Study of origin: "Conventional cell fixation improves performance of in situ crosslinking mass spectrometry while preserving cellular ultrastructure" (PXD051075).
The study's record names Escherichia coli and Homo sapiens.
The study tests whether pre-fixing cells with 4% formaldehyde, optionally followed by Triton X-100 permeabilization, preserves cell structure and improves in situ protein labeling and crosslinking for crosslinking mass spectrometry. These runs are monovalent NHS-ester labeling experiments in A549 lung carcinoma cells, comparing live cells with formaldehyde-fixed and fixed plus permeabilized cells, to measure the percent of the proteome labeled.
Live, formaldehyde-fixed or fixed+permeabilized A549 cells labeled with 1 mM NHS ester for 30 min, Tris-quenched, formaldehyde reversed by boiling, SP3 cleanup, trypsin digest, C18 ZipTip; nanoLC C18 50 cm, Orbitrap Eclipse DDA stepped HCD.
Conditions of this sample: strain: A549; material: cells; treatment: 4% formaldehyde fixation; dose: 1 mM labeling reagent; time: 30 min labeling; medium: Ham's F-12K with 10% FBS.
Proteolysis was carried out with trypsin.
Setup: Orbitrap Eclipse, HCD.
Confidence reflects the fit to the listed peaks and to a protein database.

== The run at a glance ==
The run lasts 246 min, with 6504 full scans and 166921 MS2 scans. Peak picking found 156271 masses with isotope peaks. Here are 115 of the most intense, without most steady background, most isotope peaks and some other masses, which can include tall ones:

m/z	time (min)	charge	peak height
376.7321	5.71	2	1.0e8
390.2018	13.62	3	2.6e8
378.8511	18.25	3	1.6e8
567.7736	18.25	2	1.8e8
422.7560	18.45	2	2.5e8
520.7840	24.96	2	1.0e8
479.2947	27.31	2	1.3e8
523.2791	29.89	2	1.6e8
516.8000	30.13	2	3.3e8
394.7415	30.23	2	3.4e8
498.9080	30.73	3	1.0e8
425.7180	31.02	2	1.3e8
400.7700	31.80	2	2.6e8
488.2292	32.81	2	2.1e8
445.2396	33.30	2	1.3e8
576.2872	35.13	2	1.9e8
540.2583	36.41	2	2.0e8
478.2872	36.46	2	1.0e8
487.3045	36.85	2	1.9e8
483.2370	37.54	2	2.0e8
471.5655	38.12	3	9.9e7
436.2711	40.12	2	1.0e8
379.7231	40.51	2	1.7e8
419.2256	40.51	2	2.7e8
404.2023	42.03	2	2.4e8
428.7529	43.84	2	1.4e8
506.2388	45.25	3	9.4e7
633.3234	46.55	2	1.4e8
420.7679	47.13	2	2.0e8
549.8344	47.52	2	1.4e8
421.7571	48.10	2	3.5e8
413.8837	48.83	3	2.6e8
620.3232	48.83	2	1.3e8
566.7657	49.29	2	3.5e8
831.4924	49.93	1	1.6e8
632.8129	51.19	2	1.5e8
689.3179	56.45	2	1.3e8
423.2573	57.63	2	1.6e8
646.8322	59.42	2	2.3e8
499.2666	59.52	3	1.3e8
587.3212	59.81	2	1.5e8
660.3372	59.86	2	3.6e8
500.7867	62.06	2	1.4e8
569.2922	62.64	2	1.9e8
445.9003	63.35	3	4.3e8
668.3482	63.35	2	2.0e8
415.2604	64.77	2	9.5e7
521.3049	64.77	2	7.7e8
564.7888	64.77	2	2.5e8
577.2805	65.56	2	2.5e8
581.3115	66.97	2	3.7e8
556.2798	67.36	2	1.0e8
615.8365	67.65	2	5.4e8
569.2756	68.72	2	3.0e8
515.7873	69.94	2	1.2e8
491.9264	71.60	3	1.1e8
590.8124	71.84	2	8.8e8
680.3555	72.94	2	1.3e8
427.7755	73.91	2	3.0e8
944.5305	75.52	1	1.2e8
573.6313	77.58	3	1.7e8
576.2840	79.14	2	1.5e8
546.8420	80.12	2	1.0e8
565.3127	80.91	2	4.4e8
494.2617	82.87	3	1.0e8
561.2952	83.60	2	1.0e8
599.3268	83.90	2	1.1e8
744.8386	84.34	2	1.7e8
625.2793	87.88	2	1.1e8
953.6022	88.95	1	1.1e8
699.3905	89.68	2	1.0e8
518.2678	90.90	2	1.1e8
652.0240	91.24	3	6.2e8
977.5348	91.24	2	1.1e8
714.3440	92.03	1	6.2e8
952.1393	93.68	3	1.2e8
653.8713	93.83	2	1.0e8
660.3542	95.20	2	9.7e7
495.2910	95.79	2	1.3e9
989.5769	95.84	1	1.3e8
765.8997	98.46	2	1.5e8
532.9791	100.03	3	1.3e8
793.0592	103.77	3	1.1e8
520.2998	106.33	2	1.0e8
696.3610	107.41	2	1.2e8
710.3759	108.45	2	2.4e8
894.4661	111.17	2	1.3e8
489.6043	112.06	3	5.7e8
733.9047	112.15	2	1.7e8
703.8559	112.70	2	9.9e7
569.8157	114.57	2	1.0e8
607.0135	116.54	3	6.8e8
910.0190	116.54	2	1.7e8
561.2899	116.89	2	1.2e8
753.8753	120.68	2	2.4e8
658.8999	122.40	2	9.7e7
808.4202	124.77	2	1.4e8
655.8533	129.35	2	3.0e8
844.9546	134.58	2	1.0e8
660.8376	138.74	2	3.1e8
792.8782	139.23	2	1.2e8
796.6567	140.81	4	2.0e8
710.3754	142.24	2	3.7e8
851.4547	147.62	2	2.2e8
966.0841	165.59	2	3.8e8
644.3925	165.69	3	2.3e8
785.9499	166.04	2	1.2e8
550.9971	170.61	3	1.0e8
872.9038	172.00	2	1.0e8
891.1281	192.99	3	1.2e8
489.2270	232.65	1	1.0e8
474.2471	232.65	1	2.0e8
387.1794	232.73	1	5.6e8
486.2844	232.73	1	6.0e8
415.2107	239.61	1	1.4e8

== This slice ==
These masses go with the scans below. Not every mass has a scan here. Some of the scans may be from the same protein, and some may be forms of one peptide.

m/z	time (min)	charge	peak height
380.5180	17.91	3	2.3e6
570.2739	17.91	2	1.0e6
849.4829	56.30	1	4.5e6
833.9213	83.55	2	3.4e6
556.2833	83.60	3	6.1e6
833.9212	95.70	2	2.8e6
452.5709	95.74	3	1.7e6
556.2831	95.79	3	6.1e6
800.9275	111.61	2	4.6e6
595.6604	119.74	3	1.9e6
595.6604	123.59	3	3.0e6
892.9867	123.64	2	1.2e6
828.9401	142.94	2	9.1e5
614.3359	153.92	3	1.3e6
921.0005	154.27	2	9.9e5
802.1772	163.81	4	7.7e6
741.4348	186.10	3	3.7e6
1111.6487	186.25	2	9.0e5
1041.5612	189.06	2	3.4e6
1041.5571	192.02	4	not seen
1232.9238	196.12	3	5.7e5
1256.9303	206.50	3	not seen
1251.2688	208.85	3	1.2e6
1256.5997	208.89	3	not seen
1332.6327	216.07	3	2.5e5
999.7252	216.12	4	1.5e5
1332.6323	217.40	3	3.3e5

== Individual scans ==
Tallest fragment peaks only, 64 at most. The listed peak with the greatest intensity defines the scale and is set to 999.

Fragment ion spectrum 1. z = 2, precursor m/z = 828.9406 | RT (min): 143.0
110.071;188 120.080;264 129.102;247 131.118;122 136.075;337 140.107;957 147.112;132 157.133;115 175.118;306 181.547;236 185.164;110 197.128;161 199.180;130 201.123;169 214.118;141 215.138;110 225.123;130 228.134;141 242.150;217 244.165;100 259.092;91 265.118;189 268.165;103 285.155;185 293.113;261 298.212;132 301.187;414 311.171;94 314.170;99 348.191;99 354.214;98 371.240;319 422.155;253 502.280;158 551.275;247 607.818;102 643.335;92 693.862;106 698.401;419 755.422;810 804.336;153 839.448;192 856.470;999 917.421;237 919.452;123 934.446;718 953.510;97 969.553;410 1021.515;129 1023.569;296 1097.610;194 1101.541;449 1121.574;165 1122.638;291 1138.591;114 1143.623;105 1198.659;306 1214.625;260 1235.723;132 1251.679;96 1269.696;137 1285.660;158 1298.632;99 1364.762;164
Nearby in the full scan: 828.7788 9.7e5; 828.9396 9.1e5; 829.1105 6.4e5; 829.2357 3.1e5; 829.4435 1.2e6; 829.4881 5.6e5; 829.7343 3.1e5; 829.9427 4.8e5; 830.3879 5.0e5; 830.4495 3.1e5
Interpreted peaks:
129.10,y1-H2O+
136.08,imm. Y
147.11,y1+
265.12,a2+
293.11,b2+
422.16,b3+
839.45,y7+
1023.57,y8+
1122.64,y9+
1235.72,y10+
1364.76,y11+
Rank 1: YEEIVK[Propionyl]EVSTYIK, medium
Protein: Elongation factor 1-alpha 1 (EEF1A1, P68104) (or a close relative), if the peptide is right

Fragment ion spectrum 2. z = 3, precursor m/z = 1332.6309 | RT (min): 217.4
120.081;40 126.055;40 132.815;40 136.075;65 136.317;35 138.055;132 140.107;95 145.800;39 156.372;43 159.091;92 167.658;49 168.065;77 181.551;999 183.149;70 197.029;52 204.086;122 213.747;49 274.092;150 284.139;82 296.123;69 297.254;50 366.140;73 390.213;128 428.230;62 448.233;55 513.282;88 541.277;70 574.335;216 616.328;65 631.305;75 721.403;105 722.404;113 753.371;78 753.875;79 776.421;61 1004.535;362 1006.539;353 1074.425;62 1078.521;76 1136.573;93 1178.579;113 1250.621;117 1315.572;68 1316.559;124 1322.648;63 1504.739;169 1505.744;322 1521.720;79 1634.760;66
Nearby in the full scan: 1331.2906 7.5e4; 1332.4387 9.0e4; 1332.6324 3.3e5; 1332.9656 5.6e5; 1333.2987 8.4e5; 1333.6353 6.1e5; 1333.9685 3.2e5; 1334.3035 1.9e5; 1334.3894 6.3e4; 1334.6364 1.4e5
Interpreted peaks:
120.08,imm. F
136.08,imm. Y
159.09,imm. W
390.21,y3+
541.28,int(PISGW)
616.33,int(PWFK[Carbamidomethyl])
631.31,int(PDTVAF)
722.40,y5+
753.37,y12++
753.88,y12++ 13C
1078.52,b10+
1136.57,y8+
1250.62,y9+
1505.74,y12+
1634.76,y13+
Rank 1: IGYNPDTVAFVPISGWNGDNMLEPSANMPWFK[Carbamidomethyl]GWK, very low
Protein: Elongation factor 1-alpha 1 (EEF1A1, P68104) (or a close relative), if the peptide is right

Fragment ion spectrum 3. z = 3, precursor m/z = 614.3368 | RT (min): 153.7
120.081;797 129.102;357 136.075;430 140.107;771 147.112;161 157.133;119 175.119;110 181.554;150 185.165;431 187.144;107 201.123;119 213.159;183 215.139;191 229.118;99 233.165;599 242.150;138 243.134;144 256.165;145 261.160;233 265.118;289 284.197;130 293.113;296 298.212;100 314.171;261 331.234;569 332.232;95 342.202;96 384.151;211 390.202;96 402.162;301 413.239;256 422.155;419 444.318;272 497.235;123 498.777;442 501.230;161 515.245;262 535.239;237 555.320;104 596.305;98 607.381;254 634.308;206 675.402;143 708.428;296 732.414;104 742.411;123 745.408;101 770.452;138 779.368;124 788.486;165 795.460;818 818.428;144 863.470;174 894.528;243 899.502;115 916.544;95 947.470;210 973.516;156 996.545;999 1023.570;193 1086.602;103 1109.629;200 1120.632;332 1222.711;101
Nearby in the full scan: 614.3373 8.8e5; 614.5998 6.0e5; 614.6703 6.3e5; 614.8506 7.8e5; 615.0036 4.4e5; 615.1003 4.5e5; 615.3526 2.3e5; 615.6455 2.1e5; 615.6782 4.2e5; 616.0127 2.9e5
Interpreted peaks:
129.10,y1-H2O+
136.08,imm. Y
147.11,y1+
265.12,a2+
293.11,b2+
331.23,y2+
342.20,int(EIV)
413.24,int(VK[Propionyl]E)
422.16,b3+
444.32,y3+
535.24,b4+
607.38,y4+
634.31,b5+
708.43,y5+
795.46,y6+
818.43,b6+
894.53,y7+
947.47,b7+
1023.57,y8+
Rank 1: YEEIVK[Propionyl]EVSTYIK[Propionyl]K, fairly high
Protein: Elongation factor 1-alpha 1 (EEF1A1, P68104) (or a close relative)

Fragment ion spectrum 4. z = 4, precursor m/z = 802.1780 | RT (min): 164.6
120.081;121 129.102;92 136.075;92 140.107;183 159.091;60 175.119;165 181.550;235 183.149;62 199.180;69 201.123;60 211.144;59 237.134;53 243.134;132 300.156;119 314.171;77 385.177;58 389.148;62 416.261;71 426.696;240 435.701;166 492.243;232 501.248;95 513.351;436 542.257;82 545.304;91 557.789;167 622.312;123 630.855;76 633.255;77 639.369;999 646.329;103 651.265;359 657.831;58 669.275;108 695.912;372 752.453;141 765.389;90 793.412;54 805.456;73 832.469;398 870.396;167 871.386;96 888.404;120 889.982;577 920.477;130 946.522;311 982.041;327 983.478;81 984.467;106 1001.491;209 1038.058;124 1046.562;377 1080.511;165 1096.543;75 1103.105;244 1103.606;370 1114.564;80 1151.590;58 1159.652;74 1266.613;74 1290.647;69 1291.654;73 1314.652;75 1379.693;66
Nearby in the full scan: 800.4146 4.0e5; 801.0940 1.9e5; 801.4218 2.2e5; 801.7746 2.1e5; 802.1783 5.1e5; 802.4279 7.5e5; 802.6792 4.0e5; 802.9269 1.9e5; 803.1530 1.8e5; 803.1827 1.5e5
Interpreted peaks:
175.12,y1+
183.15,int(LP-CO)
211.14,int(LP)
243.13,int(LE)
300.16,b2+
314.17,int(LEA)
385.18,b8-H2O++
389.15,int(LDC[Carbamidomethyl])
435.70,b9-H2O++
492.24,b10-H2O++
501.25,b10++
513.35,y4+
542.26,b5+
557.79,b11++
622.31,b12++
630.86,y11-NH3++
639.37,y11++
657.83,b13++
695.91,y12++
752.45,y13++
832.47,y14++
870.40,b9-H2O+
871.39,b9-NH3+
888.40,b9+
889.98,y15++
946.52,y16++
982.04,y17++
983.48,b10-H2O+
984.47,b10-NH3+
1001.49,b10+
1038.06,y18-NH3++
1046.56,y18++
1103.11,y19++
1103.61,y19++ 13C
1114.56,b11+
1159.65,y20++
1314.65,b13+
Rank 1: K[Propionyl]DGNASGTTLLEALDC[Carbamidomethyl]ILPPTRPTDKPLR, very low; or [Propionyl]-KDGNASGTTLLEALDC[Carbamidomethyl]ILPPTRPTDKPLR, very low
The peaks do not settle the modification site.
Protein: Elongation factor 1-alpha 1 (EEF1A1, P68104) (or a close relative), if the peptide is right

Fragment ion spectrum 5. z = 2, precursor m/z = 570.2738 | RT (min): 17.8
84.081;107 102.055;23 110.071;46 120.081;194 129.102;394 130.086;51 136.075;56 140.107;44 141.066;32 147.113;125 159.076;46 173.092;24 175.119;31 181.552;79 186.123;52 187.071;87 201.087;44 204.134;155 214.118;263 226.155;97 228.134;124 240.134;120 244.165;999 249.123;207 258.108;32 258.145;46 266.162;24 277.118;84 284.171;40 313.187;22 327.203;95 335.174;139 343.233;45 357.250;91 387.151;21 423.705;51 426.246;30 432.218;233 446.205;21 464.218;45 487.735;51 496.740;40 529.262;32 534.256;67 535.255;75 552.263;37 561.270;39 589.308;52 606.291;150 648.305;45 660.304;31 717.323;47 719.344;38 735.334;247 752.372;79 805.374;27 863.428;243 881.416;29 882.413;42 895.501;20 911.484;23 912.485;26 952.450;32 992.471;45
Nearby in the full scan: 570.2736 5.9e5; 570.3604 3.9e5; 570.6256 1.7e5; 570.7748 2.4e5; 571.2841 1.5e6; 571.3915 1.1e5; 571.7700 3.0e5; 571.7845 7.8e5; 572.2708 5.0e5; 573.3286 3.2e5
Interpreted peaks:
84.08,imm. K-NH3
102.06,imm. E
120.08,imm. F
129.10,y1-H2O+
130.09,y1-NH3+
147.11,y1+
186.12,y2-H2O+
204.13,y2+
249.12,a2+
277.12,b2+
335.17,y3+
423.71,y8-NH3++
432.22,y8++
446.21,y4-H2O+
464.22,y4+
487.74,y9-H2O++
496.74,y9++
534.26,b4+
535.26,y5+
561.27,parent-H2O++
606.29,y6+
717.32,y7-H2O+
735.33,y7+
805.37,b7+
863.43,y8+
992.47,y9+
Rank 1: FEKEAAEMGK, high
Protein: Elongation factor 1-alpha 1 (EEF1A1, P68104) (or a close relative)

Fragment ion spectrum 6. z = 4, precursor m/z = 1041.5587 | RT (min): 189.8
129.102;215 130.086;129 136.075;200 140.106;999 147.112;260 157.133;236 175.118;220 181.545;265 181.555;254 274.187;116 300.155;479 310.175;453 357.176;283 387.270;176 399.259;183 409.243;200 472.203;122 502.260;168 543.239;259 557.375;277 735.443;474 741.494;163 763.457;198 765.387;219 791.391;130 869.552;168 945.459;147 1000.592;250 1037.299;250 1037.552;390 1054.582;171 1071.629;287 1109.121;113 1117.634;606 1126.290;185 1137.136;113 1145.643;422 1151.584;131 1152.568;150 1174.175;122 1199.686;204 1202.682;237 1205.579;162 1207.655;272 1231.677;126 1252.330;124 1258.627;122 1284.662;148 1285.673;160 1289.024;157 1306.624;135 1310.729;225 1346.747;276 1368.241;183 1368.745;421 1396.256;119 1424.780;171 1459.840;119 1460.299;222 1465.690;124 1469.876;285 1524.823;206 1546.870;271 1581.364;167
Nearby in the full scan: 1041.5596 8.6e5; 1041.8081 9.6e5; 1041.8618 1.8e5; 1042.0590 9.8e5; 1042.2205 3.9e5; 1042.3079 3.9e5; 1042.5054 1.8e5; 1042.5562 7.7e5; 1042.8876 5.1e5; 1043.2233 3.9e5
Interpreted peaks: nothing assigned
Rank 1: none found

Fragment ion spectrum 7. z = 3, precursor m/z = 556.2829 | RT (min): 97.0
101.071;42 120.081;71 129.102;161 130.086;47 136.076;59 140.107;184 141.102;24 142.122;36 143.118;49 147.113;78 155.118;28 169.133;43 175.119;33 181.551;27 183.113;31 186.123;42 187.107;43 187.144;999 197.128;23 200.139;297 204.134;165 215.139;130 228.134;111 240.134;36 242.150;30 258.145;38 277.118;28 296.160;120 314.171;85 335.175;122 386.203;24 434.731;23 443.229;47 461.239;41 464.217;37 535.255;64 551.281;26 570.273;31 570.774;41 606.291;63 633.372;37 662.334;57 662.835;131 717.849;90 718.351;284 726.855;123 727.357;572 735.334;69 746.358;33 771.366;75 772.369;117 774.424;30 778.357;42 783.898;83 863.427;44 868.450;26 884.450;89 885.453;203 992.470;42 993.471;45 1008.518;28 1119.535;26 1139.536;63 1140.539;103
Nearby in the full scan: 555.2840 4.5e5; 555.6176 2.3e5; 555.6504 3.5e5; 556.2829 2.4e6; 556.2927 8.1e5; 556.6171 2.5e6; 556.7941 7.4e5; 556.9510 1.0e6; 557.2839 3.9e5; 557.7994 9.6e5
Relative to scan 5, this peptide measures about 527.29 Da heavier. Recurring here: that scan's y2+, y3+, y4+, y5+, y6+, y7+, y8+ and y9+.
Interpreted peaks:
120.08,imm. F
129.10,y1-H2O+
130.09,y1-NH3+
147.11,y1+
186.12,y2-H2O+
187.11,y2-NH3+
187.14,a2+
197.13,b2-H2O+
204.13,y2+
215.14,b2+
240.13,int(EK-H2O)
258.15,int(EK)
277.12,int(FE)
296.16,int(EK[Propionyl]-H2O)
314.17,int(EK[Propionyl])
335.18,y3+
443.23,int(EK[Propionyl]F-H2O)
461.24,int(EK[Propionyl]F)
464.22,y4+
535.26,y5+
570.27,y10++
570.77,y10++ 13C
606.29,y6+
662.33,y11++
717.85,y12-H2O++
726.86,y12++
735.33,y7+
863.43,y8+
992.47,y9+
993.47,y9+ 13C
1139.54,y10+
Rank 1: TIEK[Propionyl]FEKEAAEMGK, fairly high
Protein: Elongation factor 1-alpha 1 (EEF1A1, P68104) (or a close relative)

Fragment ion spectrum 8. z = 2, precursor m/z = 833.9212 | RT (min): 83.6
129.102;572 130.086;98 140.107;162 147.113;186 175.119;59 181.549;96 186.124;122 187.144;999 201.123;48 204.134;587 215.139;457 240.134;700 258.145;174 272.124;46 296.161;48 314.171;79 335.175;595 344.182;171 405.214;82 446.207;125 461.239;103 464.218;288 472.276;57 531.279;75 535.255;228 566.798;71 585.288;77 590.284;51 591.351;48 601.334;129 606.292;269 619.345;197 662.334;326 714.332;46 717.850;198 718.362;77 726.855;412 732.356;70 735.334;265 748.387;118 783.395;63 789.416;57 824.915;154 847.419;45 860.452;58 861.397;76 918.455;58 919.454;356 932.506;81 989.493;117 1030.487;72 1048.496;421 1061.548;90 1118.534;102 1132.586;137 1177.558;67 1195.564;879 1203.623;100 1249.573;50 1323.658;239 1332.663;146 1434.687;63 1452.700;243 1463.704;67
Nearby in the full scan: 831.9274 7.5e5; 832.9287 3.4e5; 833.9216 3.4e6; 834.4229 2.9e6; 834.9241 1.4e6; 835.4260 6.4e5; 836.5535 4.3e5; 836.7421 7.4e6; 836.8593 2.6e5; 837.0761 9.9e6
The same neutral mass as scan 7, at another charge, but 13 min earlier. A modification may sit on another residue here, which would move the fragments between the two sites. The peaks in common include that scan's y2+, y3+, y4+, y5+, y6+, y7+, y11++ and y12++.
Interpreted peaks:
129.10,y1-H2O+
130.09,y1-NH3+
147.11,y1+
186.12,y2-H2O+
187.14,a2+
204.13,y2+
215.14,b2+
240.13,int(EK-H2O)
258.15,int(EK)
272.12,int(EAA)
296.16,int(EK[Propionyl]-H2O)
314.17,int(EK[Propionyl])
335.18,y3+
344.18,b3+
405.21,int(EKF)
446.21,y4-H2O+
461.24,int(FEK[Propionyl])
464.22,y4+
472.28,b4+
531.28,b8++
535.26,y5+
566.80,b9++
590.28,int(FEK[Propionyl]E)
591.35,a5+
601.33,b5-H2O+
606.29,y6+
619.35,b5+
662.33,y11++
717.85,y12-H2O++
726.86,y12++
732.36,b12++
735.33,y7+
748.39,b6+
783.40,y13++
824.92,parent-H2O++
919.45,y8+
932.51,b7+
1030.49,y9-H2O+
1048.50,y9+
1061.55,b8+
1132.59,b9+
1177.56,y10-H2O+
1195.56,y10+
1203.62,b10+
1323.66,y11+
1332.66,b11+
1434.69,y12-H2O+
1452.70,y12+
1463.70,b12+
Rank 1: TIEKFEK[Propionyl]EAAEMGK, fairly high
Protein: Elongation factor 1-alpha 1 (EEF1A1, P68104) (or a close relative)

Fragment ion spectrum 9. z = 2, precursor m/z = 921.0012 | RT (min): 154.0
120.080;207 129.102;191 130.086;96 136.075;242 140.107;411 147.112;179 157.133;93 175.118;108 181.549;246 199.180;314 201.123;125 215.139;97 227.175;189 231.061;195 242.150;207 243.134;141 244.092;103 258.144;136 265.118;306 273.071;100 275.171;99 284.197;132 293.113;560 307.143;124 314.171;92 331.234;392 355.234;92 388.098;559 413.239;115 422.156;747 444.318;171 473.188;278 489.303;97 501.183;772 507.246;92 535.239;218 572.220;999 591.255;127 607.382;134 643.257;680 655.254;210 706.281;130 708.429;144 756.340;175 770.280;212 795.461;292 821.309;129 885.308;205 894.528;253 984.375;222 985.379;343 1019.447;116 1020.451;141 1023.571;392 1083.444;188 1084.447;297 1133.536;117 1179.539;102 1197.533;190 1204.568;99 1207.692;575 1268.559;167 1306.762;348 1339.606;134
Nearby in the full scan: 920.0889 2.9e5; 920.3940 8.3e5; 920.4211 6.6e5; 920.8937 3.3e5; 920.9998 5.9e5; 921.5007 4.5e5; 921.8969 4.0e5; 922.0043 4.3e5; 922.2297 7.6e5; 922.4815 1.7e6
The same neutral mass as scan 3, at another charge and at about the same time. The peaks in common include that scan's y1+, y2+, y3+, y4+, y5+, y6+, y7+ and y8+.
Interpreted peaks:
129.10,y1-H2O+
130.09,y1-NH3+
136.08,imm. Y
147.11,y1+
265.12,a2+
293.11,b2+
331.23,y2+
413.24,int(VK[Propionyl]E)
422.16,b3+
444.32,y3+
507.25,a4+
535.24,b4+
607.38,y4+
708.43,y5+
795.46,y6+
894.53,y7+
1023.57,y8+
1207.69,y9+
1306.76,y10+
Rank 1: YEEIVK[Propionyl]EVSTYIK[Propionyl]K, fairly high
Protein: Elongation factor 1-alpha 1 (EEF1A1, P68104) (or a close relative)

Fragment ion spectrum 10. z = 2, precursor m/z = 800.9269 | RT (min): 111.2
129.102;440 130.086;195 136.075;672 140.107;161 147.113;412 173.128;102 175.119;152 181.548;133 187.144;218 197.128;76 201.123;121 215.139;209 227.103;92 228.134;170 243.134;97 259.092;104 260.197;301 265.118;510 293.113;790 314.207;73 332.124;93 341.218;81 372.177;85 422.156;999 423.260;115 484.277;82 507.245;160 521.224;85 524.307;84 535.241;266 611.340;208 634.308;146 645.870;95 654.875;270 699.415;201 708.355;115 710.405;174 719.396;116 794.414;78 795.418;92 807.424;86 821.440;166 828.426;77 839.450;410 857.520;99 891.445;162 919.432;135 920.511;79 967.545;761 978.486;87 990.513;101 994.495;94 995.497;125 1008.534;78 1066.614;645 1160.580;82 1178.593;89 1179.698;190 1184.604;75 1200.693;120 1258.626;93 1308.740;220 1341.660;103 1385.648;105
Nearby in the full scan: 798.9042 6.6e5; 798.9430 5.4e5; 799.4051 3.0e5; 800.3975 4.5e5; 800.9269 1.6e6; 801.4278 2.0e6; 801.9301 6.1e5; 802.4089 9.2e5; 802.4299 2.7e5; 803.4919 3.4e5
Against scan 9, the neutral mass is about 240.15 Da lighter. The peaks in common include scan 9's b2+, b3+, b4+ and y1+. Shifted by that mass: that scan's y9+ to 967.55 (y8+ here), y10+ to 1066.61 (y9+ here).
Interpreted peaks:
129.10,y1-H2O+
130.09,y1-NH3+
136.08,imm. Y
147.11,y1+
215.14,int(EI-CO)
243.13,int(EI)
259.09,int(EE)
260.20,y2+
265.12,a2+
293.11,b2+
372.18,int(EEI)
422.16,b3+
423.26,y3+
484.28,y8++
507.25,a4+
524.31,y4+
535.24,b4+
611.34,y5+
634.31,b5+
645.87,y11-H2O++
654.88,y11++
710.41,y6+
719.40,y12++
821.44,y7-H2O+
839.45,y7+
891.45,b7+
967.55,y8+
990.51,b8+
1066.61,y9+
1160.58,b10-H2O+
1178.59,b10+
1179.70,y10+
1308.74,y11+
1341.66,b11+
Rank 1: YEEIVKEVSTYIK, high
Protein: Elongation factor 1-alpha 1 (EEF1A1, P68104) (or a close relative)

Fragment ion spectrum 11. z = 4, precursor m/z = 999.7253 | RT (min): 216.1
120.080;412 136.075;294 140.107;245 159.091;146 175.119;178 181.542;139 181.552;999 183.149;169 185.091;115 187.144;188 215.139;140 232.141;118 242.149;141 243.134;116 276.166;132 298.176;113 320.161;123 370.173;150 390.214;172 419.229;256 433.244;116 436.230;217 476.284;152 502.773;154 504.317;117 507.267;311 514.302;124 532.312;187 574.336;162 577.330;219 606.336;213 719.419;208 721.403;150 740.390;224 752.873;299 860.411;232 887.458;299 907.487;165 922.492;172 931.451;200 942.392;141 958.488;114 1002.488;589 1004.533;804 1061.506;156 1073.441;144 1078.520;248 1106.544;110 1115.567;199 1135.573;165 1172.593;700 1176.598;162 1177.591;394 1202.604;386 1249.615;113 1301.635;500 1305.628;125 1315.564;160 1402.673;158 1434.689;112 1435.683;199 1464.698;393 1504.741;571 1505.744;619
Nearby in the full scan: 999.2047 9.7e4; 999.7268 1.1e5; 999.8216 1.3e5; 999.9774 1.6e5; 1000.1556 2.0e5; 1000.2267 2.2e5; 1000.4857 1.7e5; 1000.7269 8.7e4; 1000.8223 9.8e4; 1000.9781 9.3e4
Interpreted peaks:
120.08,imm. F
136.08,imm. Y
159.09,imm. W
298.18,int(PIS)
370.17,int(PSAN)
390.21,y3+
419.23,int(TVAF)
502.77,y7++
574.34,y4+
721.40,y5+
752.87,y12++
860.41,b8+
907.49,y6+
931.45,b9+
1004.53,y7+
1061.51,b10-NH3+
1078.52,b10+
1135.57,y8+
1177.59,b11+
1249.62,y9+
1504.74,y12+
1505.74,y12+ 13C
Rank 1: IGYNPDTVAFVPISGWN[Deamidated]GDNMLEPSANMPWFK[Propionyl]GWK, very low; or IGYNPDTVAFVPISGWNGDN[Deamidated]MLEPSANMPWFK[Propionyl]GWK, very low
Protein: Elongation factor 1-alpha 1 (EEF1A1, P68104) (or a close relative), if the peptide is right

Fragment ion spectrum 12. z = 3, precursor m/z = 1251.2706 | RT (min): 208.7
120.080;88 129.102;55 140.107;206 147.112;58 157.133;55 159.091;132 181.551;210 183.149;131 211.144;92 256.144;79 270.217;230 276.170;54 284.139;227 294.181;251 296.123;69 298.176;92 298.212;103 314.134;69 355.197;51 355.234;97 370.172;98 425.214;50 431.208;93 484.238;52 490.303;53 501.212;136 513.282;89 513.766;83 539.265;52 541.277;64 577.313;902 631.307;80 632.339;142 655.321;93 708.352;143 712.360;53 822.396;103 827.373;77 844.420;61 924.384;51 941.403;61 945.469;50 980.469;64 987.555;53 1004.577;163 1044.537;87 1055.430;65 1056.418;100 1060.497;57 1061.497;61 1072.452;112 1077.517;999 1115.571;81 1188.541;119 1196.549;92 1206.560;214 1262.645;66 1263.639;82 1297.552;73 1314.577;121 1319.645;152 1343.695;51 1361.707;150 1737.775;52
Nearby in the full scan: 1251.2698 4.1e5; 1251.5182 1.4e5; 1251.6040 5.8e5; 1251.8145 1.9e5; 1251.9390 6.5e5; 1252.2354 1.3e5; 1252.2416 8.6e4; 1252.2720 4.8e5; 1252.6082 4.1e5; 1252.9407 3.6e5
Interpreted peaks:
120.08,imm. F
129.10,y1-H2O+
147.11,y1+
157.13,a1+
159.09,imm. W
183.15,int(PI-CO)
211.14,int(PI)
256.14,int(PW-CO)
270.22,a2+
276.17,y2-H2O+
284.14,int(PW)
294.18,y2+
296.12,int(PDT-H2O)
298.18,int(PIS)
298.21,b2+
314.13,int(PDT)
355.20,int(PISG)
355.23,b3+
370.17,int(PSAN)
431.21,int(PWF)
484.24,int(PDTVA)
501.21,int(PSANM)
513.77,b9-H2O++
539.27,y9++
541.28,int(PISGW)
577.31,y4+
631.31,int(PDTVAF)
632.34,b5+
655.32,int(PISGWN)
708.35,y5+
712.36,b6-NH3+
822.40,y6+
844.42,b7+
945.47,b8+
980.47,y8+
1044.54,b9+
1060.50,y9-NH3+
1061.50,y9-NH3+ 13C
1077.52,y9+
1115.57,b10+
1188.54,y10-H2O+
1206.56,y10+
1262.65,b11+
1263.64,b11+ 13C
1319.65,y11+
1343.70,b12-H2O+
1361.71,b12+
Rank 1: K[Propionyl]IGYNPDTVAFVPISGWNGDNMLEPSANMPWFK, medium; or [Propionyl]-KIGYNPDTVAFVPISGWNGDNMLEPSANMPWFK, very low
The peaks do not settle the modification site.
Protein: Elongation factor 1-alpha 1 (EEF1A1, P68104) (or a close relative)

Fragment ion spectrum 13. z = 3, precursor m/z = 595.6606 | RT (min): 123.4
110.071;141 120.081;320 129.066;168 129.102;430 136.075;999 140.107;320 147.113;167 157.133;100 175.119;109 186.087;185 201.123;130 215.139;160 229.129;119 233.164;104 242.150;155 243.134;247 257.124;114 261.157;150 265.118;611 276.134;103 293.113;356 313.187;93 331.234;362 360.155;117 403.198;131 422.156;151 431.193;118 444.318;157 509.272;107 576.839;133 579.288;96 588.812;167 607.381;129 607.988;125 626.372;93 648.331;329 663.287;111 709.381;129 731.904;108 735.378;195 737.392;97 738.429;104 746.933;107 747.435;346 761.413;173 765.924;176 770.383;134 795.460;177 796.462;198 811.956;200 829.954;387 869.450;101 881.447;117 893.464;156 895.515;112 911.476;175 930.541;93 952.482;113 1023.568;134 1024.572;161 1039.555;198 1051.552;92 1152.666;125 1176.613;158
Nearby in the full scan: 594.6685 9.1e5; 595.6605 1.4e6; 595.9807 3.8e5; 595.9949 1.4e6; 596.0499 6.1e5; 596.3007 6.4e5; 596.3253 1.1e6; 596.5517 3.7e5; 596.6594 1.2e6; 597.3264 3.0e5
Compared with scan 9, this peptide measures about 56.03 Da lighter. Shared peaks include scan 9's b2+, b3+, y1+, y2+, y3+, y4+, y6+ and y8+.
Interpreted peaks:
129.10,y1-H2O+
136.08,imm. Y
147.11,y1+
265.12,a2+
293.11,b2+
331.23,y2+
422.16,b3+
444.32,y3+
607.38,y4+
746.93,y12++
795.46,y6+
1023.57,y8+
1024.57,y8+ 13C
Rank 1: YEEIVKEVSTYIK[Propionyl]K, fairly high
Protein: Elongation factor 1-alpha 1 (EEF1A1, P68104) (or a close relative)

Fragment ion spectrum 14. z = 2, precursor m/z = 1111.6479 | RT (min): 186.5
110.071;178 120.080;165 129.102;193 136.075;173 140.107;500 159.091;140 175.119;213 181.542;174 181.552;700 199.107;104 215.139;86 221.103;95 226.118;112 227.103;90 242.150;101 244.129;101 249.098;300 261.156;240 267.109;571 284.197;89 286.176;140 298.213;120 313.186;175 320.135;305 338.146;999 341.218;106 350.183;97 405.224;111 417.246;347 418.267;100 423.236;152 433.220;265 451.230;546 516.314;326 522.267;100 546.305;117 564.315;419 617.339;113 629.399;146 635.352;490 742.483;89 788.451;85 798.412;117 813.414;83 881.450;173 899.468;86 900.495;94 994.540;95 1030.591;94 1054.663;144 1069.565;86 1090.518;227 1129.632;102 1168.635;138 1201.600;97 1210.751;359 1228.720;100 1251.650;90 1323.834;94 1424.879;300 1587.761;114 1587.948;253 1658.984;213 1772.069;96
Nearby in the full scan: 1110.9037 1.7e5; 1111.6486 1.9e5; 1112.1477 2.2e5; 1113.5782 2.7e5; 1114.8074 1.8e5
Interpreted peaks:
110.07,imm. H
129.10,y1-H2O+
136.08,imm. Y
215.14,int(TL)
242.15,int(QL)
244.13,y2-NH3+
249.10,b2-H2O+
261.16,y2+
267.11,b2+
284.20,int(VK[Propionyl])
298.21,int(ALL)
313.19,int(K[Propionyl]Q)
320.14,b3-H2O+
338.15,b3+
341.22,int(GVK[Propionyl])
417.25,y4+
423.24,a4+
433.22,b4-H2O+
451.23,b4+
516.31,y5+
546.31,b5-H2O+
564.32,b5+
617.34,b6-H2O+
629.40,y6+
635.35,b6+
742.48,y7+
788.45,b14-H2O++
798.41,b7+
881.45,b8-H2O+
899.47,b8+
994.54,b9-H2O+
1054.66,y9+
1069.57,b10+
1168.64,b11+
1210.75,y11+
1323.83,y12+
1424.88,y13+
1587.95,y14+
1658.98,y15+
1772.07,y16+
Rank 1: EHALLAYTLGVK[Propionyl]QLIVGVNK, fairly high
Protein: Elongation factor 1-alpha 1 (EEF1A1, P68104) (or a close relative)

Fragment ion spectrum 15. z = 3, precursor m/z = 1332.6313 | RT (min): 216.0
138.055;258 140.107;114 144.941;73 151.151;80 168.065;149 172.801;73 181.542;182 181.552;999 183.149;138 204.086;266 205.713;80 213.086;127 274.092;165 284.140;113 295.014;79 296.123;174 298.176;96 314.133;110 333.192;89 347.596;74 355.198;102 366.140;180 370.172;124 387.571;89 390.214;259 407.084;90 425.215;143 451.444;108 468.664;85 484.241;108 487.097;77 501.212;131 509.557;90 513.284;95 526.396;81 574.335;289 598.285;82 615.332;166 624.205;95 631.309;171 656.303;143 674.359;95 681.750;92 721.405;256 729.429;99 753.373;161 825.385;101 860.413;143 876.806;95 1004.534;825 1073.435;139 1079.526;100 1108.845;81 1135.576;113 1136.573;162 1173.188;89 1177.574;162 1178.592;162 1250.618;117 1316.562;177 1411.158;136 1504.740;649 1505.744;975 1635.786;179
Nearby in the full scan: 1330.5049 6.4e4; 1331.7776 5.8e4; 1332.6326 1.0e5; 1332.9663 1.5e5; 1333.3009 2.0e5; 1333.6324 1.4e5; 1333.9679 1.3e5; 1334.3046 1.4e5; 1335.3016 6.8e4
Interpreted peaks:
333.19,y2+
390.21,y3+
753.37,y12++
860.41,b8+
1136.57,y8+
1250.62,y9+
1505.74,y12+
Rank 1: IGYNPDTVAFVPISGWNGDNMLEPSANMPWFK[Carbamidomethyl]GWK, very low
Protein: Elongation factor 1-alpha 1 (EEF1A1, P68104) (or a close relative), if the peptide is right

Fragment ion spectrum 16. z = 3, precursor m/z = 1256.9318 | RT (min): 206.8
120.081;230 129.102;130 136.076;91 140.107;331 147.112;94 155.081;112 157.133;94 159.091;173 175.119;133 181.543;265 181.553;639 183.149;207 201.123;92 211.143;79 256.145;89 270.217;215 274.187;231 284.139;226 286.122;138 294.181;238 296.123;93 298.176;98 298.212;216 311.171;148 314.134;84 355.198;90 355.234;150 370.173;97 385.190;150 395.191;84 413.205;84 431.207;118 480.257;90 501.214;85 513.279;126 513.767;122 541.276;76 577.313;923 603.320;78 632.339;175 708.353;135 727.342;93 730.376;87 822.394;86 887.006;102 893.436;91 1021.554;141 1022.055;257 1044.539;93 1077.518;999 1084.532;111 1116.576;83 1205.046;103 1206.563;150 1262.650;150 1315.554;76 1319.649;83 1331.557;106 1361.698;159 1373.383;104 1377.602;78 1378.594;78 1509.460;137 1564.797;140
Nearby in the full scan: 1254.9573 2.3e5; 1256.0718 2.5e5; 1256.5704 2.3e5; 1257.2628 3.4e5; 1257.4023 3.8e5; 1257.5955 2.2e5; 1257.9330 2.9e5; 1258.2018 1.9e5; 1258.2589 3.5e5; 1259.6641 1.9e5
Interpreted peaks:
120.08,imm. F
129.10,y1-H2O+
136.08,imm. Y
147.11,y1+
159.09,imm. W
294.18,y2+
296.12,int(EPS-H2O)
298.18,int(PIS)
314.13,int(EPS)
355.20,int(PISG)
370.17,int(PSAN)
431.21,int(PWF)
480.26,y3+
501.21,int(PSANM)
541.28,int(PISGW)
577.31,y4+
708.35,y5+
730.38,b13++
822.39,y6+
893.44,y7+
1077.52,y9+
1116.58,b10+
1206.56,y10+
1319.65,y11+
Rank 1: KIGYNPD[Carbamidomethyl]TVAFVPISGWNGDNM[Oxidation]LEPSANMPWFK, very low; or K[Carbamidomethyl]IGYNPDTVAFVPISGWNGDNM[Oxidation]LEPSANMPWFK, very low
The peaks do not settle the modification site.
Protein: Elongation factor 1-alpha 1 (EEF1A1, P68104) (or a close relative), if the peptide is right

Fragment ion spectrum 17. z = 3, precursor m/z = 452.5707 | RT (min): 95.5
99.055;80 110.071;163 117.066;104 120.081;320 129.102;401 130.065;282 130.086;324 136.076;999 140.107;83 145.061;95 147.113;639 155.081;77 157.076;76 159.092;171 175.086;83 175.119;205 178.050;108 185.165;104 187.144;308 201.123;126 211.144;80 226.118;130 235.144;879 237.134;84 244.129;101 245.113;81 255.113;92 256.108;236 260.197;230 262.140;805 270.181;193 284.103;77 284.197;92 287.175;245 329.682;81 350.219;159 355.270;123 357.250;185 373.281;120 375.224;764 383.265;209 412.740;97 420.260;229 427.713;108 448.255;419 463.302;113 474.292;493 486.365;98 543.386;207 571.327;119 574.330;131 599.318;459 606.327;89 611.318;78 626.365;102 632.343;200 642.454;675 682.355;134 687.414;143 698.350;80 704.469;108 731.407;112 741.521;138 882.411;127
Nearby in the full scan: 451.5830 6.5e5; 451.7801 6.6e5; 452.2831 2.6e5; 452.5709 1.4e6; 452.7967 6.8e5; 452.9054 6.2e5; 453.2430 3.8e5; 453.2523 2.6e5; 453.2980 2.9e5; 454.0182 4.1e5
Interpreted peaks:
117.07,a2+
120.08,imm. F
129.10,y1-H2O+
130.09,y1-NH3+
136.08,imm. Y
145.06,b2+
147.11,y1+
159.09,imm. W
244.13,y2-H2O+
245.11,y2-NH3+
262.14,y2+
375.22,y3+
474.29,y4+
606.33,y9++
731.41,y6+
882.41,b7+
Rank 1: GSFK[Acetyl]YAWVLDK, medium
Protein: Elongation factor 1-alpha 1 (EEF1A1, P68104) (or a close relative), if the peptide is right

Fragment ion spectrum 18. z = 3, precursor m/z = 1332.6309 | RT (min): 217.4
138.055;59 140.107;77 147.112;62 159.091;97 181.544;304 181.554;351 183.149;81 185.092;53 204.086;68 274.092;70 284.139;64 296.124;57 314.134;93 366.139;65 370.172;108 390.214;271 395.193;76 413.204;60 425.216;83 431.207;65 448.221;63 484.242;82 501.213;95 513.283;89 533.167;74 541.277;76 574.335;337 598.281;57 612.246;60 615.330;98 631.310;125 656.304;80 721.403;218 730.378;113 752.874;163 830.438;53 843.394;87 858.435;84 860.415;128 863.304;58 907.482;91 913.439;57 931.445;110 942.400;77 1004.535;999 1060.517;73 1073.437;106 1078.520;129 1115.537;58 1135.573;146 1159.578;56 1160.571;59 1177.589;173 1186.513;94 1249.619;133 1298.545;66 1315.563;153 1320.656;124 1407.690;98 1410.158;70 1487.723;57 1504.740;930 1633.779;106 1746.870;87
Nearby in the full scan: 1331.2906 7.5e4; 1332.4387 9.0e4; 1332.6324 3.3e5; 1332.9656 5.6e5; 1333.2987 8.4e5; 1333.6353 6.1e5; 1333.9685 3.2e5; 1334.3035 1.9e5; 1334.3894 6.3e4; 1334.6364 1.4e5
Interpreted peaks:
147.11,y1+
159.09,imm. W
185.09,int(PS)
284.14,int(PW)
296.12,int(PDT-H2O)
314.13,int(PDT)
370.17,int(PSAN)
390.21,y3+
413.20,int(PDTV)
431.21,int(PWF)
448.22,b4+
484.24,int(PDTVA)
501.21,int(PSANM)
541.28,int(PISGW)
574.34,y4+
615.33,int(PWFK[Propionyl])
631.31,int(PDTVAF)
656.30,int(PISGWN[Deamidated])
721.40,y5+
752.87,y12++
843.39,b8-NH3+
858.44,int(PWFK[Propionyl]GW)
860.42,b8+
907.48,y6+
913.44,b9-H2O+
931.45,b9+
1004.54,y7+
1060.52,b10-H2O+
1078.52,b10+
1135.57,y8+
1159.58,b11-H2O+
1160.57,b11-NH3+
1177.59,b11+
1249.62,y9+
1320.66,y10+
1407.69,y11+
1410.16,y24++
1487.72,y12-NH3+
1504.74,y12+
1633.78,y13+
1746.87,y14+
Rank 1: IGYNPDTVAFVPISGWN[Deamidated]GDNMLEPSANMPWFK[Propionyl]GWK, medium; or IGYNPDTVAFVPISGWNGDN[Deamidated]MLEPSANMPWFK[Propionyl]GWK, very low
Protein: Elongation factor 1-alpha 1 (EEF1A1, P68104) (or a close relative)

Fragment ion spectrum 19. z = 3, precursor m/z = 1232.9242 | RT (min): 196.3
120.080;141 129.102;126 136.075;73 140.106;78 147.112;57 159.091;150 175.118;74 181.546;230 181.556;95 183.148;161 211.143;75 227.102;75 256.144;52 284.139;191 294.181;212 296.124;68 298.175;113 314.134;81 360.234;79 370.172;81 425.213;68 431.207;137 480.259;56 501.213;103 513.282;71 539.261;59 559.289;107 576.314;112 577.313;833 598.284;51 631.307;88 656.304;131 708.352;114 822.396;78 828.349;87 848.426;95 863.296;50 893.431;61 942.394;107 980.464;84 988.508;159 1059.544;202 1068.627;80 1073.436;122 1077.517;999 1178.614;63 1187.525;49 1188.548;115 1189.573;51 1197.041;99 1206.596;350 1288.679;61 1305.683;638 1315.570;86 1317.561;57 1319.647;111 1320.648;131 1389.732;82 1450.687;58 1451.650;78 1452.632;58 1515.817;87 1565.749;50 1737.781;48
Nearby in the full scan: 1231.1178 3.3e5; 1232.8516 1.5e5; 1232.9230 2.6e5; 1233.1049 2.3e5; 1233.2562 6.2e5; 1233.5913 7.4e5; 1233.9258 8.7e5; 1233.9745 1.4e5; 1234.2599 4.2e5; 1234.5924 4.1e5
Interpreted peaks:
120.08,imm. F
129.10,y1-H2O+
136.08,imm. Y
147.11,y1+
159.09,imm. W
183.15,int(PI-CO)
211.14,int(PI)
227.10,int(EP)
256.14,int(PW-CO)
284.14,int(PW)
294.18,y2+
296.12,int(PDT-H2O)
298.18,int(PIS)
314.13,int(PDT)
370.17,int(PSAN)
431.21,int(PWF)
480.26,y3+
501.21,int(PSANM)
539.26,y9++
559.29,b5-NH3+
576.31,b5+
577.31,y4+
631.31,int(PDTVAF)
656.30,int(PISGWN[Deamidated])
708.35,y5+
822.40,y6+
893.43,y7+
980.46,y8+
988.51,b9+
1059.54,b10+
1077.52,y9+
1187.53,y21-H2O++
1188.55,y10-H2O+
1305.68,b12+
1319.65,y11+
1320.65,y11+ 13C
1450.69,y12+
1515.82,b14+
Rank 1: KIGYNPDTVAFVPISGWN[Deamidated]GDNMLEPSANMPWFK, low; or KIGYNPDTVAFVPISGWNGDN[Deamidated]MLEPSANMPWFK, very low; or KIGYNPDTVAFVPISGWNGDNMLEPSANMPWFK selected as M+1, very low
Protein: Elongation factor 1-alpha 1 (EEF1A1, P68104) (or a close relative)

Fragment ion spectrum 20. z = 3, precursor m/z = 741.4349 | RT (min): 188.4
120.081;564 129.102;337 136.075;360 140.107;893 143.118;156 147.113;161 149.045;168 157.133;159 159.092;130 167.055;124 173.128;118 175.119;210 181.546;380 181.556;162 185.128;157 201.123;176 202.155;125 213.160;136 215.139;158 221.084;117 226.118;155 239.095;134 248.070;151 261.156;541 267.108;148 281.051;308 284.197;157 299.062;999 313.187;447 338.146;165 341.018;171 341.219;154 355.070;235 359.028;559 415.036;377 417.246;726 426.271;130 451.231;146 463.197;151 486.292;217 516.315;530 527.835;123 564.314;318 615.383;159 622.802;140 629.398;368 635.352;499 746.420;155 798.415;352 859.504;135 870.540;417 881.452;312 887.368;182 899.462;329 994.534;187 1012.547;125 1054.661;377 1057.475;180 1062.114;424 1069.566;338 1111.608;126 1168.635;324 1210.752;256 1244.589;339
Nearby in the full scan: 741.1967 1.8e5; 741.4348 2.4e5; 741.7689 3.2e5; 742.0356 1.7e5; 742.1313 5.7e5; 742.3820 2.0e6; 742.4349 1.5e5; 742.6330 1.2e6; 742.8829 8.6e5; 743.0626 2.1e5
Same neutral mass as scan 14, at another charge, but 2 min later. Shared peaks include that scan's b10+, b11+, y2+, y4+, y5+, y6+, y9+ and y11+.
Interpreted peaks:
129.10,y1-H2O+
136.08,imm. Y
147.11,y1+
157.13,int(AL-CO)
185.13,int(AL)
213.16,int(IV)
215.14,int(TL)
226.12,b4++
261.16,y2+
267.11,b2+
284.20,int(VK[Propionyl])
313.19,int(K[Propionyl]Q)
338.15,b3+
341.22,int(GVK[Propionyl])
417.25,y4+
426.27,int(K[Propionyl]QL)
451.23,b4+
516.32,y5+
527.84,y9++
564.31,b5+
629.40,y6+
635.35,b6+
798.42,b7+
870.54,y8+
881.45,b8-H2O+
899.46,b8+
994.53,b9-H2O+
1012.55,b9+
1054.66,y9+
1069.57,b10+
1168.64,b11+
1210.75,y11+
Rank 1: EHALLAYTLGVK[Propionyl]QLIVGVNK, fairly high
Protein: Elongation factor 1-alpha 1 (EEF1A1, P68104) (or a close relative)

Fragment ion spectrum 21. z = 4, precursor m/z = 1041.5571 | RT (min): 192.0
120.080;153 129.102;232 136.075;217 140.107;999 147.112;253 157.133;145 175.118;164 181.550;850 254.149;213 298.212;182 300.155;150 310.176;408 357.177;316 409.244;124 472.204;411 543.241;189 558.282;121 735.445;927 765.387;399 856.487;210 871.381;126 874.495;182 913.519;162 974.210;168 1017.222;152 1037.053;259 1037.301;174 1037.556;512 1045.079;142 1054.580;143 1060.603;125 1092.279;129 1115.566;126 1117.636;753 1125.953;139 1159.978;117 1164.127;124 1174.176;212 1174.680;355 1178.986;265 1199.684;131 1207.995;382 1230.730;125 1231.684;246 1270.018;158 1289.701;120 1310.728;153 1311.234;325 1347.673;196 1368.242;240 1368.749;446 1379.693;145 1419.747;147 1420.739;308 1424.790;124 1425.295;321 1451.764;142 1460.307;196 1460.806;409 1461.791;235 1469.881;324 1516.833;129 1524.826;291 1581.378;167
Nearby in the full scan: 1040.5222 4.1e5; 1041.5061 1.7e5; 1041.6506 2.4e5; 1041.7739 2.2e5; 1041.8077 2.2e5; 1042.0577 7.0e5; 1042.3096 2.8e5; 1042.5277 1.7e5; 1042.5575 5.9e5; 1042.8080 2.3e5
Interpreted peaks:
129.10,y1-H2O+
136.08,imm. Y
147.11,y1+
300.16,int(ALD)
310.18,y2+
357.18,int(LQD)
409.24,y3+
558.28,b11++
735.45,y12++
871.38,b9-H2O+
1037.05,parent-H2O++++
1037.30,parent-NH3++++
1037.56,parent-NH3++++ 13C
1054.58,y27+++
1060.60,y18-NH3++
1092.28,y28+++
1115.57,b11+
1117.64,y19++
1125.95,y29+++
1174.18,y20++
1174.68,y20++ 13C
1230.73,y21++
1310.73,y22++
1311.23,y22++ 13C
1347.67,b25++
1368.24,y23++
1368.75,y23++ 13C
1424.79,y24++
1425.30,y24++ 13C
1460.31,y25++
1460.81,y25++ 13C
1469.88,y12+
1524.83,y26++
1581.38,y27++
Rank 1: K[Carbamidomethyl]DGNASGTTLLEALDC[Carbamidomethyl]ILPPTRPTDKPLRLPLQDVYK, very low; or KD[Carbamidomethyl]GNASGTTLLEALDC[Carbamidomethyl]ILPPTRPTDKPLRLPLQDVYK, very low
The peaks do not settle the modification site.
Protein: Elongation factor 1-alpha 1 (EEF1A1, P68104) (or a close relative), if the peptide is right

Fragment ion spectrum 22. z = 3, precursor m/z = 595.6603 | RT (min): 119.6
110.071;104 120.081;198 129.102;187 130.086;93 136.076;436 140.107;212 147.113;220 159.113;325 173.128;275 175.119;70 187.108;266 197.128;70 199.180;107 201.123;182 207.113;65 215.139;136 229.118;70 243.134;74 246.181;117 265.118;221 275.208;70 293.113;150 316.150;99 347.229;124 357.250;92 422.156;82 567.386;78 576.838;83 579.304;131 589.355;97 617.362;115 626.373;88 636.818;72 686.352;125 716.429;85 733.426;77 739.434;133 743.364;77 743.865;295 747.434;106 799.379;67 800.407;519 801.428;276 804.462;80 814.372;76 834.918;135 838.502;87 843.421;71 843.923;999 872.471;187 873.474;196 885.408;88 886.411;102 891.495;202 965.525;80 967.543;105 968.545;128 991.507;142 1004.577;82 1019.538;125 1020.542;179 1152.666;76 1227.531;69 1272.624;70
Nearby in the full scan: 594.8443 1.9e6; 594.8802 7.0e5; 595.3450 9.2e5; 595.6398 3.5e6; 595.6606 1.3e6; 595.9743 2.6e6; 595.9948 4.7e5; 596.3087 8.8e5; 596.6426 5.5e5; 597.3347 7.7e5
The same precursor as scan 13, but 4 min earlier. A modification may sit on another residue here, which would move the fragments between the two sites. Shared peaks include that scan's b2+, b3+ and y1+.
Interpreted peaks:
129.10,y1-H2O+
130.09,y1-NH3+
136.08,imm. Y
147.11,y1+
265.12,a2+
275.21,y2+
293.11,b2+
316.15,int(EVS)
422.16,b3+
617.36,y10-NH3++
739.43,y6+
838.50,y7+
967.54,y8+
968.55,y8+ 13C
Rank 1: YEEIVK[Propionyl]EVSTYIKK, medium
Protein: Elongation factor 1-alpha 1 (EEF1A1, P68104) (or a close relative), if the peptide is right

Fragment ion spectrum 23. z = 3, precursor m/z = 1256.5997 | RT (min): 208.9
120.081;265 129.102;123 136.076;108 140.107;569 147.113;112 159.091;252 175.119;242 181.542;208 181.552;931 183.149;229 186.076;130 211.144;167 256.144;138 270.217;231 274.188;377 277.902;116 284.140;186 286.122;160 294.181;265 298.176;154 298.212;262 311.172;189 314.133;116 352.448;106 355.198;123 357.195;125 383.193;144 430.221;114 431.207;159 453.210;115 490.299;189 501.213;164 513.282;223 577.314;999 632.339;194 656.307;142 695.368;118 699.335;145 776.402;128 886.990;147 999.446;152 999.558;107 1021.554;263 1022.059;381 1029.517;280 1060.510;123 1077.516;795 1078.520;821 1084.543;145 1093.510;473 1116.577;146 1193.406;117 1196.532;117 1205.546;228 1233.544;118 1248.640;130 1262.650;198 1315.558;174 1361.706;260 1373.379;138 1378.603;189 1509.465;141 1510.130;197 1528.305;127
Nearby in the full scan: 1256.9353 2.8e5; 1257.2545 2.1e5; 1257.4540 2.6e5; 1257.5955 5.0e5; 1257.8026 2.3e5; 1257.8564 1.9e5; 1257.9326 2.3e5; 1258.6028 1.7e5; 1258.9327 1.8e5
Interpreted peaks:
120.08,imm. F
129.10,y1-H2O+
136.08,imm. Y
147.11,y1+
159.09,imm. W
270.22,a2+
294.18,y2+
298.18,int(PIS)
298.21,b2+
314.13,int(PDT)
355.20,int(PISG)
431.21,int(PWF)
501.21,int(PSANM)
577.31,y4+
632.34,b5+
1077.52,y9+
1078.52,y9+ 13C
1262.65,b11+
1361.71,b12+
Rank 1: K[Propionyl]IGYNPDTVAFVPISGWNGDNM[Oxidation]LEPSANMPWFK, very low; or K[Propionyl]IGYNPDTVAFVPISGWNGDNMLEPSANM[Oxidation]PWFK, very low
The peaks do not settle the modification site.
Protein: Elongation factor 1-alpha 1 (EEF1A1, P68104) (or a close relative), if the peptide is right

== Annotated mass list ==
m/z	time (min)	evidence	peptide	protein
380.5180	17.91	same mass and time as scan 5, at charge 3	FEKEAAEMGK	EEF1A1 (or a close relative)
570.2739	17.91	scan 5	FEKEAAEMGK	EEF1A1 (or a close relative)
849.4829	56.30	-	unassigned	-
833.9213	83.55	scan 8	TIEKFEK[Propionyl]EAAEMGK	EEF1A1 (or a close relative)
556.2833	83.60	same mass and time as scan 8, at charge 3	TIEKFEK[Propionyl]EAAEMGK	EEF1A1 (or a close relative)
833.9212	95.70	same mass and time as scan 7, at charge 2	TIEK[Propionyl]FEKEAAEMGK	EEF1A1 (or a close relative)
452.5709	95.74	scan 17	GSFK[Acetyl]YAWVLDK (uncertain)	EEF1A1 (or a close relative), if the peptide is right
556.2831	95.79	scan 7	TIEK[Propionyl]FEKEAAEMGK	EEF1A1 (or a close relative)
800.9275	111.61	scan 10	YEEIVKEVSTYIK	EEF1A1 (or a close relative)
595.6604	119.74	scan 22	YEEIVK[Propionyl]EVSTYIKK (uncertain)	EEF1A1 (or a close relative), if the peptide is right
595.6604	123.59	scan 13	YEEIVKEVSTYIK[Propionyl]K	EEF1A1 (or a close relative)
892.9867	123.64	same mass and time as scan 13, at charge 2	YEEIVKEVSTYIK[Propionyl]K	EEF1A1 (or a close relative)
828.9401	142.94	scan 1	YEEIVK[Propionyl]EVSTYIK (uncertain)	EEF1A1 (or a close relative), if the peptide is right
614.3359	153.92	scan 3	YEEIVK[Propionyl]EVSTYIK[Propionyl]K	EEF1A1 (or a close relative)
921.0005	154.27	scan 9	YEEIVK[Propionyl]EVSTYIK[Propionyl]K	EEF1A1 (or a close relative)
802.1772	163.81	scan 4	K[Propionyl]DGNASGTTLLEALDC[Carbamidomethyl]ILPPTRPTDKPLR (only a guess)	EEF1A1 (or a close relative), if the peptide is right
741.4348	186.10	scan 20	EHALLAYTLGVK[Propionyl]QLIVGVNK	EEF1A1 (or a close relative)
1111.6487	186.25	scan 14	EHALLAYTLGVK[Propionyl]QLIVGVNK	EEF1A1 (or a close relative)
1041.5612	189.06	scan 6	unassigned	-
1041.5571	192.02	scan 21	K[Carbamidomethyl]DGNASGTTLLEALDC[Carbamidomethyl]ILPPTRPTDKPLRLPLQDVYK (only a guess)	EEF1A1 (or a close relative), if the peptide is right
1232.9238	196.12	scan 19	KIGYNPDTVAFVPISGWN[Deamidated]GDNMLEPSANMPWFK (modification uncertain)	EEF1A1 (or a close relative)
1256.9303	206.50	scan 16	KIGYNPD[Carbamidomethyl]TVAFVPISGWNGDNM[Oxidation]LEPSANMPWFK (only a guess)	EEF1A1 (or a close relative), if the peptide is right
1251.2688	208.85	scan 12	K[Propionyl]IGYNPDTVAFVPISGWNGDNMLEPSANMPWFK (site uncertain)	EEF1A1 (or a close relative)
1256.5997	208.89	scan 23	K[Propionyl]IGYNPDTVAFVPISGWNGDNM[Oxidation]LEPSANMPWFK (only a guess)	EEF1A1 (or a close relative), if the peptide is right
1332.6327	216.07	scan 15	IGYNPDTVAFVPISGWNGDNMLEPSANMPWFK[Carbamidomethyl]GWK (only a guess)	EEF1A1 (or a close relative), if the peptide is right
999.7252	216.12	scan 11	IGYNPDTVAFVPISGWN[Deamidated]GDNMLEPSANMPWFK[Propionyl]GWK (only a guess)	EEF1A1 (or a close relative), if the peptide is right
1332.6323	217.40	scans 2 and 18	IGYNPDTVAFVPISGWN[Deamidated]GDNMLEPSANMPWFK[Propionyl]GWK (uncertain)	EEF1A1 (or a close relative)

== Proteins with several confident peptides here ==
- Scans 3, 5, 7, 8, 9, 10, 12, 13, 14, 18, 19 and 20: 7 peptides of Elongation factor 1-alpha 1 (EEF1A1, P68104). These scans cover residues 38-51, 135-154 and 167-215 of its 462 residues. Each could also come from a close relative. Scans 1, 2, 4, 11, 15, 16, 17, 21, 22 and 23 may belong here too.